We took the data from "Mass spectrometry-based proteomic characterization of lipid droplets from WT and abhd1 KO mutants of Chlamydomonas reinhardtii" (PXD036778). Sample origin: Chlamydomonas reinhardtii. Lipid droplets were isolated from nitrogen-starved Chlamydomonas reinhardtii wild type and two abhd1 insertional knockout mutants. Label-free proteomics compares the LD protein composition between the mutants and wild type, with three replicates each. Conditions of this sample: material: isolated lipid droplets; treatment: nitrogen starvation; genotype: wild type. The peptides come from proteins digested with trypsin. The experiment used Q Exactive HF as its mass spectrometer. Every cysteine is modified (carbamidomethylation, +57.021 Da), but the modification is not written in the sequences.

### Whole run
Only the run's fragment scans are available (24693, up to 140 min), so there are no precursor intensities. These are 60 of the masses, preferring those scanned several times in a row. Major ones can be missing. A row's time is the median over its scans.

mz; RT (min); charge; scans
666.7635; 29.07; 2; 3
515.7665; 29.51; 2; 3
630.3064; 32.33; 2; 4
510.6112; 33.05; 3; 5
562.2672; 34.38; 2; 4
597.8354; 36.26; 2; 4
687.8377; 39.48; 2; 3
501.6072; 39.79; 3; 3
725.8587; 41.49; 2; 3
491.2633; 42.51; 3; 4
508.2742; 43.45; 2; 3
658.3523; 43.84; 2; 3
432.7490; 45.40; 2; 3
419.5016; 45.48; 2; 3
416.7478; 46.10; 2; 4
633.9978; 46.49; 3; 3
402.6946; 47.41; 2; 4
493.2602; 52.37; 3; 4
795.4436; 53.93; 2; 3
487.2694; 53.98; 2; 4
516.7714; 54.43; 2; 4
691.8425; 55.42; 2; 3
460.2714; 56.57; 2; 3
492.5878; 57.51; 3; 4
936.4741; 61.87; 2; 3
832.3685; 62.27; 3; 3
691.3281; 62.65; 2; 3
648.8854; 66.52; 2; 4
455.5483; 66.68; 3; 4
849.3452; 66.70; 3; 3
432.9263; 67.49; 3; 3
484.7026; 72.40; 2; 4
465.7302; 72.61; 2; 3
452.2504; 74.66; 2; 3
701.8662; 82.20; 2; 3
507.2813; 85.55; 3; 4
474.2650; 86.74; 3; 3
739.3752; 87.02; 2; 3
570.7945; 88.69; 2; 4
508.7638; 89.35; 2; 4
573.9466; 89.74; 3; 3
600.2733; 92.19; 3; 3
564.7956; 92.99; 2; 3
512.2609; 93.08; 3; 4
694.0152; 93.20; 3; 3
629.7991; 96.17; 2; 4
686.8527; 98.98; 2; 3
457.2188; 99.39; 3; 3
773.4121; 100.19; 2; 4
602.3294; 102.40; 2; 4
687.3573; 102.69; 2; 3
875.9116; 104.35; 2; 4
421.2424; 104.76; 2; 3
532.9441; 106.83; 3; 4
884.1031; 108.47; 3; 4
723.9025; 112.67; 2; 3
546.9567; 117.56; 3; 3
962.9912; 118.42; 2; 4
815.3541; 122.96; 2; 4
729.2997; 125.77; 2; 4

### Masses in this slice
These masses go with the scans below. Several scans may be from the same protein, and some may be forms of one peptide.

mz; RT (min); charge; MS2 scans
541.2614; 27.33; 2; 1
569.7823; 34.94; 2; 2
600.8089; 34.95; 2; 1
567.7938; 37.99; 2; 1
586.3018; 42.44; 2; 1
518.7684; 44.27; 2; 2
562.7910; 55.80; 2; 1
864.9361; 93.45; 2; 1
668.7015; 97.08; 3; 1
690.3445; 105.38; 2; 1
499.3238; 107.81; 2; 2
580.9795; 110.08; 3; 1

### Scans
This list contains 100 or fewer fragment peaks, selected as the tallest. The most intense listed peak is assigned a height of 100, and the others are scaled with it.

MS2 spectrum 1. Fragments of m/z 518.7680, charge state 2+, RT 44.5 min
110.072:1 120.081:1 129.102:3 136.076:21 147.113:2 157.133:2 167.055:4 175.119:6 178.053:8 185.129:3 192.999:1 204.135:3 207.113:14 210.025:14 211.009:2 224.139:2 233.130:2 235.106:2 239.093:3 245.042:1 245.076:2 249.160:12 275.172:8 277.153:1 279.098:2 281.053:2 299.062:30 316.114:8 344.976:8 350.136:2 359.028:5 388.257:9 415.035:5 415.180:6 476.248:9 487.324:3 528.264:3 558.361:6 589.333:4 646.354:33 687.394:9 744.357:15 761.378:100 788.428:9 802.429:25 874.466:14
Putative IDs:
  AYDEAVLAGK, 99%
Protein: Uncharacterized protein (CHLRE_09g402300v5, A8J1J8)
Matched peaks:
  129.102 y1-H2O
  136.076 Y immonium
  147.113 y1
  204.135 y2
  207.113 a2
  235.106 b2
  275.172 y3
  316.114 int DEA
  350.136 b3
  388.257 y4
  415.180 int DEAV
  487.324 y5
  558.361 y6
  744.357 b7-H2O
  802.429 y8

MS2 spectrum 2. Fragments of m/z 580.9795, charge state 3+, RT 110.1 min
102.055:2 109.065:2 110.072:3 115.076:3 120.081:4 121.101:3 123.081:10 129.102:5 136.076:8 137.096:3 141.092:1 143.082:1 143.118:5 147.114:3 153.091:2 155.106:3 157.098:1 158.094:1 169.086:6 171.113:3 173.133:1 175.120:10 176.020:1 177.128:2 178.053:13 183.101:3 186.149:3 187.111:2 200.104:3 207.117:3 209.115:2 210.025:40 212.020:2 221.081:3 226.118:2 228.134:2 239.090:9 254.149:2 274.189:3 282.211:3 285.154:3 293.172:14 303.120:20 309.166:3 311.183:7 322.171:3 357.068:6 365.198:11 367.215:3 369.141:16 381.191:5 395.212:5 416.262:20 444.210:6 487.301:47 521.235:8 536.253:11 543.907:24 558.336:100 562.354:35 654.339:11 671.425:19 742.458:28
Putative IDs:
  AVGAAQEAATEAIAAAAVR, 99%
Protein: Uncharacterized protein (CHLRE_05g242858v5, A0A2K3DSE3)
Matched peaks:
  102.055 E immonium
  129.102 int VG-CO
  143.082 int AA
  143.118 a2
  157.098 int VG
  158.094 y1-NH3
  171.113 b2
  175.120 y1
  200.104 int AQ
  228.134 b3
  274.189 y2
  285.154 int AAAA
  416.262 y4
  487.301 y5
  558.336 y6
  671.425 y7
  742.458 y8

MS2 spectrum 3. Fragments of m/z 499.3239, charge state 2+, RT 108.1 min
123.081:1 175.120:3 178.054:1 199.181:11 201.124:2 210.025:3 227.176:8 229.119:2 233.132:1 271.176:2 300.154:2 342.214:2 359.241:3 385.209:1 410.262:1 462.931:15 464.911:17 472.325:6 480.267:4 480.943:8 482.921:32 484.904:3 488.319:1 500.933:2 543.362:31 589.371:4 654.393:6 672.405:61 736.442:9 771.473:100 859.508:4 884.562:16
Putative IDs:
  LLVEALALR, 45%
  LLEVALALR, 30%
These differ by one swap of neighbours.
Matched peaks (best match):
  175.120 y1
  199.181 a2
  201.124 int VE-CO
  227.176 b2
  229.119 int VE
  271.176 y2-NH3
  300.154 int VEA
  342.214 y3-NH3
  359.241 y3
  385.209 int EALA
  472.325 y4
  543.362 y5
  654.393 y6-H2O
  672.405 y6
  771.473 y7
  884.562 y8

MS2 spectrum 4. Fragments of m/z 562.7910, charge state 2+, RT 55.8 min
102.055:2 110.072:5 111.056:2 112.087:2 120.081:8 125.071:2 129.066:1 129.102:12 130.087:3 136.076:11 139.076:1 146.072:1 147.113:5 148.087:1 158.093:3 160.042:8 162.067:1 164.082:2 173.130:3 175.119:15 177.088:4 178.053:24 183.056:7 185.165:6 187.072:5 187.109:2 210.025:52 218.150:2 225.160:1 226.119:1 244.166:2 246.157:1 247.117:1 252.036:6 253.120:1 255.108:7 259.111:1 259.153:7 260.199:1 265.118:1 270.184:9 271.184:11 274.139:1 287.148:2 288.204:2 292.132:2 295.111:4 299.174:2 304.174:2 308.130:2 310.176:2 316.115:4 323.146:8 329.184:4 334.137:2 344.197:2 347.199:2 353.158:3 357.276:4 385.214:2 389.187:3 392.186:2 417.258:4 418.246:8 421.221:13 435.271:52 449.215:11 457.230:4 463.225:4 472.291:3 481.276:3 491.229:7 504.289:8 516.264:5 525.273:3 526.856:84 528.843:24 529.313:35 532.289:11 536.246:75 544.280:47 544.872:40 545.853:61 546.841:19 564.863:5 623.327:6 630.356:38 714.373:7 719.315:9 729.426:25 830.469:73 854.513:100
Putative IDs:
  FM(ox)TVTPLGSR, 99%
Protein: Protein kinase domain-containing protein (CHLRE_10g431950v5, A0A2K3D9X3)
Matched peaks:
  112.087 R-NH3 immonium
  120.081 F immonium
  158.093 y1-NH3
  175.119 y1
  295.111 b2
  529.313 y5
  630.356 y6
  729.426 y7
  830.469 y8

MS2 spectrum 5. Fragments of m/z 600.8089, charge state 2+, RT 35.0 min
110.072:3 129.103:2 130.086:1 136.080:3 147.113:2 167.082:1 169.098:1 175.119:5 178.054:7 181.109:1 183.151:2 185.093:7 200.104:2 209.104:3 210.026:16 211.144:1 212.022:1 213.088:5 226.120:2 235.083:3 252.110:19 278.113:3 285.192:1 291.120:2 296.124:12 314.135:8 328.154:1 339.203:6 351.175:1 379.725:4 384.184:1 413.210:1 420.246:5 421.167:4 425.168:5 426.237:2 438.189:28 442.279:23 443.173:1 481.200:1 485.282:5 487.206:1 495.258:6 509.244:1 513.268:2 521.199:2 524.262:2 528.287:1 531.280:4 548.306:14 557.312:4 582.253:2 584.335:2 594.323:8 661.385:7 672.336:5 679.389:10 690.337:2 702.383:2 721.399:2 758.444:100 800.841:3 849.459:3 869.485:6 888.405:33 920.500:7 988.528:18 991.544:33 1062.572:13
Putative IDs:
  DPTEPIQSSVK, 99%
Protein: ER membrane protein complex subunit 1 (CHLRE_01g042550v5, A0A2K3E7I4)
Matched peaks:
  129.103 y1-H2O
  130.086 y1-NH3
  147.113 y1
  183.151 int PI-CO
  185.093 a2
  211.144 int PI
  213.088 b2
  296.124 b3-H2O
  314.135 b3
  328.154 int PTE
  339.203 int PIQ
  379.725 y7++
  420.246 y4
  425.168 b4-H2O
  426.237 int PIQS
  443.173 b4
  513.268 int PIQSS
  531.280 y5-NH3
  548.306 y5
  661.385 y6
  758.444 y7
  869.485 y8-H2O
  988.528 y9

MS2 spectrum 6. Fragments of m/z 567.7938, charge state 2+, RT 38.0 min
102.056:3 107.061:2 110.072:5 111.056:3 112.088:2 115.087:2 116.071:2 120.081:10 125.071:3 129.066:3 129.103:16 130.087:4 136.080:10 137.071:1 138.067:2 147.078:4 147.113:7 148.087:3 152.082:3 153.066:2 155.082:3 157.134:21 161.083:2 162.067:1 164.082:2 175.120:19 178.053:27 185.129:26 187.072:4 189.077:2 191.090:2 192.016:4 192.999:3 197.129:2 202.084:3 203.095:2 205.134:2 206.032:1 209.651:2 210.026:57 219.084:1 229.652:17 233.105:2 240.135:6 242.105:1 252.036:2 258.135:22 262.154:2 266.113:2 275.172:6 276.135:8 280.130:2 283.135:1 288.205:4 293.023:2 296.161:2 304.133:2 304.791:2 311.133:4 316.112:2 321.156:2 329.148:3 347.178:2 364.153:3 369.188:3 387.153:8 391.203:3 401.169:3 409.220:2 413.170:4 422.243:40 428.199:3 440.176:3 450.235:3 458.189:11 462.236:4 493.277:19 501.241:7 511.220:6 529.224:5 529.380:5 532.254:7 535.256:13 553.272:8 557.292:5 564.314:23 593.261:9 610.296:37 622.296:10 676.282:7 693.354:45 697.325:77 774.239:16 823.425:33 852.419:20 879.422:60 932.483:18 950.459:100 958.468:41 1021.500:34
Putative IDs:
  LAAGEEAAFQK, 99%
Protein: Uncharacterized protein (CHLRE_13g586550v5, A8HUL5)
Matched peaks:
  102.056 E immonium
  120.081 F immonium
  129.103 y1-H2O
  130.087 y1-NH3
  147.113 y1
  157.134 a2
  185.129 b2
  275.172 y2
  316.112 int GEE
  329.148 int AAGE
  387.153 int AGEE
  401.169 int EEAA
  422.243 y3
  493.277 y4
  564.314 y5
  693.354 y6
  879.422 y8
  950.459 y9
  1021.500 y10

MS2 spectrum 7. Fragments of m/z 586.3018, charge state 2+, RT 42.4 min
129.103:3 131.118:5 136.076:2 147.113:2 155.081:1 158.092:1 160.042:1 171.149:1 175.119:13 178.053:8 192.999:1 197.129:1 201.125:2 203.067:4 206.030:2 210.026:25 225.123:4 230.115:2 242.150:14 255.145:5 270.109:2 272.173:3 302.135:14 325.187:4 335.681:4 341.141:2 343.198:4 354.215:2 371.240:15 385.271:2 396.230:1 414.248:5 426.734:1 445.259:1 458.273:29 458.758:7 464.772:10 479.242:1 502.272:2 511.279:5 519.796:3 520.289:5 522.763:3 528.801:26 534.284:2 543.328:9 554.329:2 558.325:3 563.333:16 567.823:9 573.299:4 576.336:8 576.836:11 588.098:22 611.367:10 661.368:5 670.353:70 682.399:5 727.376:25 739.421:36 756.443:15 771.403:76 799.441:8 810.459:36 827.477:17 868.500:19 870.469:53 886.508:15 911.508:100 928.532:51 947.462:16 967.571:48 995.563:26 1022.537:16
Putative IDs:
  SDVVTPDSVPR, 99%
Protein: Uncharacterized protein (CHLRE_14g614350v5, A8JAP8)
Matched peaks:
  158.092 y1-NH3
  175.119 y1
  203.067 b2
  255.145 y2-NH3
  272.173 y2
  302.135 b3
  335.681 y6++
  354.215 y3-NH3
  371.240 y3
  426.734 y8-H2O++
  458.273 y4
  573.299 y5
  670.353 y6
  771.403 y7
  870.469 y8

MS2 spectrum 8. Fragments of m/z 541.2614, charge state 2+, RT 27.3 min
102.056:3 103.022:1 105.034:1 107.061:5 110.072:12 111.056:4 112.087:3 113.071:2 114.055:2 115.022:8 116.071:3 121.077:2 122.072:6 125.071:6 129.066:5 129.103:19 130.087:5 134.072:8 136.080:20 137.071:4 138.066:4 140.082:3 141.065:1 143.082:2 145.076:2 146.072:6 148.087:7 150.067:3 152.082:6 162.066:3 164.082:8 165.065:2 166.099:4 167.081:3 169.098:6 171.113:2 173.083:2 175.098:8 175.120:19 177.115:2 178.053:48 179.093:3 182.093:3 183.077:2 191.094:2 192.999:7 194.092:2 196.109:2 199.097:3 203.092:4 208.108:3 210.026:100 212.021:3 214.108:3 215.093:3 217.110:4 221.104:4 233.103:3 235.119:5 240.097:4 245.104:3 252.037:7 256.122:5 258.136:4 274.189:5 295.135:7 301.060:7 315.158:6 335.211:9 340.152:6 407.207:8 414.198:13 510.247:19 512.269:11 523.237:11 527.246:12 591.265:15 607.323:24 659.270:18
Putative IDs: no peptide assigned

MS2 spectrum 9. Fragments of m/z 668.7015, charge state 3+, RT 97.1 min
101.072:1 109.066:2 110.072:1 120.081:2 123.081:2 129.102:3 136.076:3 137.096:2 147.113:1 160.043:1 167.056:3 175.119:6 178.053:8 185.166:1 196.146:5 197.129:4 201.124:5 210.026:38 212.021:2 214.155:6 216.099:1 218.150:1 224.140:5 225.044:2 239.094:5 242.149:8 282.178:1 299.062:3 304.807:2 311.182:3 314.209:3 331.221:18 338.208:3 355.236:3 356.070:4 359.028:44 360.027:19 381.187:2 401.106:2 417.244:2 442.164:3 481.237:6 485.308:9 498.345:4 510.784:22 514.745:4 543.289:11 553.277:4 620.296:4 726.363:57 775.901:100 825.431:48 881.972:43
Putative IDs:
  QLLVVTNTDQVYALDRR, 90%
Protein: ER membrane protein complex subunit 1 (CHLRE_01g042550v5, A0A2K3E7I4)
Matched peaks:
  101.072 a1
  136.076 Y immonium
  175.119 y1
  201.124 int VT
  214.155 a2
  216.099 int TN
  224.140 b2-H2O
  242.149 b2
  331.221 y2
  338.208 b3-NH3
  355.236 b3
  510.784 y8++
  726.363 y12++
  775.901 y13++
  825.431 y14++
  881.972 y15++

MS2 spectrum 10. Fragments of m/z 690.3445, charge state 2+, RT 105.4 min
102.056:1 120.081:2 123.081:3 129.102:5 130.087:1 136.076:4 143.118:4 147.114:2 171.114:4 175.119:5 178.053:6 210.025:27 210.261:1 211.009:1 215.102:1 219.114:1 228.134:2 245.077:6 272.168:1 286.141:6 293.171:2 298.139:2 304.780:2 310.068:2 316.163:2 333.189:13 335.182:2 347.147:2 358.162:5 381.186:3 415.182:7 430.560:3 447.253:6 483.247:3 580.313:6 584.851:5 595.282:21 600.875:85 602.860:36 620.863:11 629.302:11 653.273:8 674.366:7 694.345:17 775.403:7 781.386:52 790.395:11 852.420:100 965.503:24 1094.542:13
Putative IDs:
  AVDELASVFDTGR, 99%
Protein: Uncharacterized protein (CHLRE_05g242858v5, A0A2K3DSE3)
Matched peaks:
  102.056 E immonium
  120.081 F immonium
  143.118 a2
  171.114 b2
  175.119 y1
  215.102 int VD
  245.077 int DE
  286.141 b3
  316.163 y3-NH3
  333.189 y3
  358.162 int DEL
  415.182 b4
  483.247 y9++
  595.282 y5
  694.345 y6
  781.386 y7
  852.420 y8
  965.503 y9
  1094.542 y10

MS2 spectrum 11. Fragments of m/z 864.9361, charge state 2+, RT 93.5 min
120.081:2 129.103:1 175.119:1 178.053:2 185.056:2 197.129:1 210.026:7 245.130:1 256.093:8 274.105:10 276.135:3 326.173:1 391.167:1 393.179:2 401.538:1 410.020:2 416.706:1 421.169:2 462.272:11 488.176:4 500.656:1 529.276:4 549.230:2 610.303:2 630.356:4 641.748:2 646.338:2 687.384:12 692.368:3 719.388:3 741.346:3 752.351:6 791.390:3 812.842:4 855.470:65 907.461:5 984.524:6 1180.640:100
Putative IDs:
  DSAFQPVEPAGPAPFAK, 99%
Protein: Protein kinase domain-containing protein (CHLRE_10g431950v5, A0A2K3D9X3)
Matched peaks:
  120.081 F immonium
  129.103 y1-H2O
  185.056 b2-H2O
  197.129 int PV
  245.130 int PF
  256.093 b3-H2O
  274.105 b3
  276.135 int FQ
  326.173 int PVE
  393.179 a4
  421.169 b4
  462.272 y4
  549.230 b5
  630.356 y6
  646.338 y13-NH3++
  687.384 y7
  719.388 y14-H2O++
  855.470 y9
  984.524 y10
  1180.640 y12

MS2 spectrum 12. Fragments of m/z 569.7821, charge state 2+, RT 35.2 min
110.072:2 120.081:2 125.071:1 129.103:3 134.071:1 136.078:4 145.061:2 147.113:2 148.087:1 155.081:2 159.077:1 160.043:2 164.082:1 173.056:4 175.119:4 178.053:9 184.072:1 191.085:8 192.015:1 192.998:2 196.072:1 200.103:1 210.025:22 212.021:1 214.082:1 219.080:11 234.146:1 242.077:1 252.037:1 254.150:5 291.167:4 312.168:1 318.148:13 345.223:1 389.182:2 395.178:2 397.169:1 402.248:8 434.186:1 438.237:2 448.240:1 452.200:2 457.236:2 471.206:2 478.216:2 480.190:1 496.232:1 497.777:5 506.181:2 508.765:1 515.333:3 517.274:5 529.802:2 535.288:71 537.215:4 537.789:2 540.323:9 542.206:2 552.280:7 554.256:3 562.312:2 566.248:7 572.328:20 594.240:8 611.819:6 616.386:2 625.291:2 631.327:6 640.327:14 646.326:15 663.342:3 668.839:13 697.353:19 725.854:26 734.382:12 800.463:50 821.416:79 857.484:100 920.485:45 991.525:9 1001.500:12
Putative IDs:
  M(ox)AVSAQPFGSK, 99%
Protein: EXPERA domain-containing protein (CHLRE_01g050000v5, A0A2K3E7Z2)
Matched peaks:
  120.081 F immonium
  129.103 y1-H2O
  147.113 y1
  155.081 b2-CH4SO
  191.085 a2
  219.080 b2
  234.146 y2
  254.150 b3-CH4SO
  291.167 y3
  318.148 b3
  389.182 int PFGS
  438.237 y4
  517.274 y5-H2O
  535.288 y5
  646.326 y6-NH3
  663.342 y6
  734.382 y7
  821.416 y8
  920.485 y9
  991.525 y10

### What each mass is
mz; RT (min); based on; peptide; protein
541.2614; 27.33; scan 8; no label; -
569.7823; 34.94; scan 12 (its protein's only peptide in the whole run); M(ox)AVSAQPFGSK; EXPERA domain-containing protein (A0A2K3E7Z2) (rests on one peptide)
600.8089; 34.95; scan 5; DPTEPIQSSVK; ER membrane protein complex subunit 1 (A0A2K3E7I4)
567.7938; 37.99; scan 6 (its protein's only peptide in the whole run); LAAGEEAAFQK; Uncharacterized protein (A8HUL5) (rests on one peptide)
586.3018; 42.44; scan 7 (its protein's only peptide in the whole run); SDVVTPDSVPR; Uncharacterized protein (A8JAP8) (rests on one peptide)
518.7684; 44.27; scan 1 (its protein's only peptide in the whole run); AYDEAVLAGK; Uncharacterized protein (A8J1J8) (rests on one peptide)
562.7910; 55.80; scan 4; FM(ox)TVTPLGSR; Protein kinase domain-containing protein (A0A2K3D9X3)
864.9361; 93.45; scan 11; DSAFQPVEPAGPAPFAK; Protein kinase domain-containing protein (A0A2K3D9X3)
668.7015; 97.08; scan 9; QLLVVTNTDQVYALDRR; ER membrane protein complex subunit 1 (A0A2K3E7I4)
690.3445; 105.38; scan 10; AVDELASVFDTGR; Uncharacterized protein (A0A2K3DSE3)
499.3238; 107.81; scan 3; LLVEALALR (only a guess); -
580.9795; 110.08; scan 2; AVGAAQEAATEAIAAAAVR; Uncharacterized protein (A0A2K3DSE3)

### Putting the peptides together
- Scans 2 and 10: 2 peptides of Uncharacterized protein (CHLRE_05g242858v5, A0A2K3DSE3). These scans cover residues 1007-1019 and 1756-1774 of its 2475 residues.
- Scans 4 and 11: 2 peptides of Protein kinase domain-containing protein (CHLRE_10g431950v5, A0A2K3D9X3). These scans cover residues 32-48 and 1113-1122 of its 1399 residues.
- Scans 5 and 9: 2 peptides of ER membrane protein complex subunit 1 (CHLRE_01g042550v5, A0A2K3E7I4). These scans cover residues 676-686 and 837-853 of its 972 residues.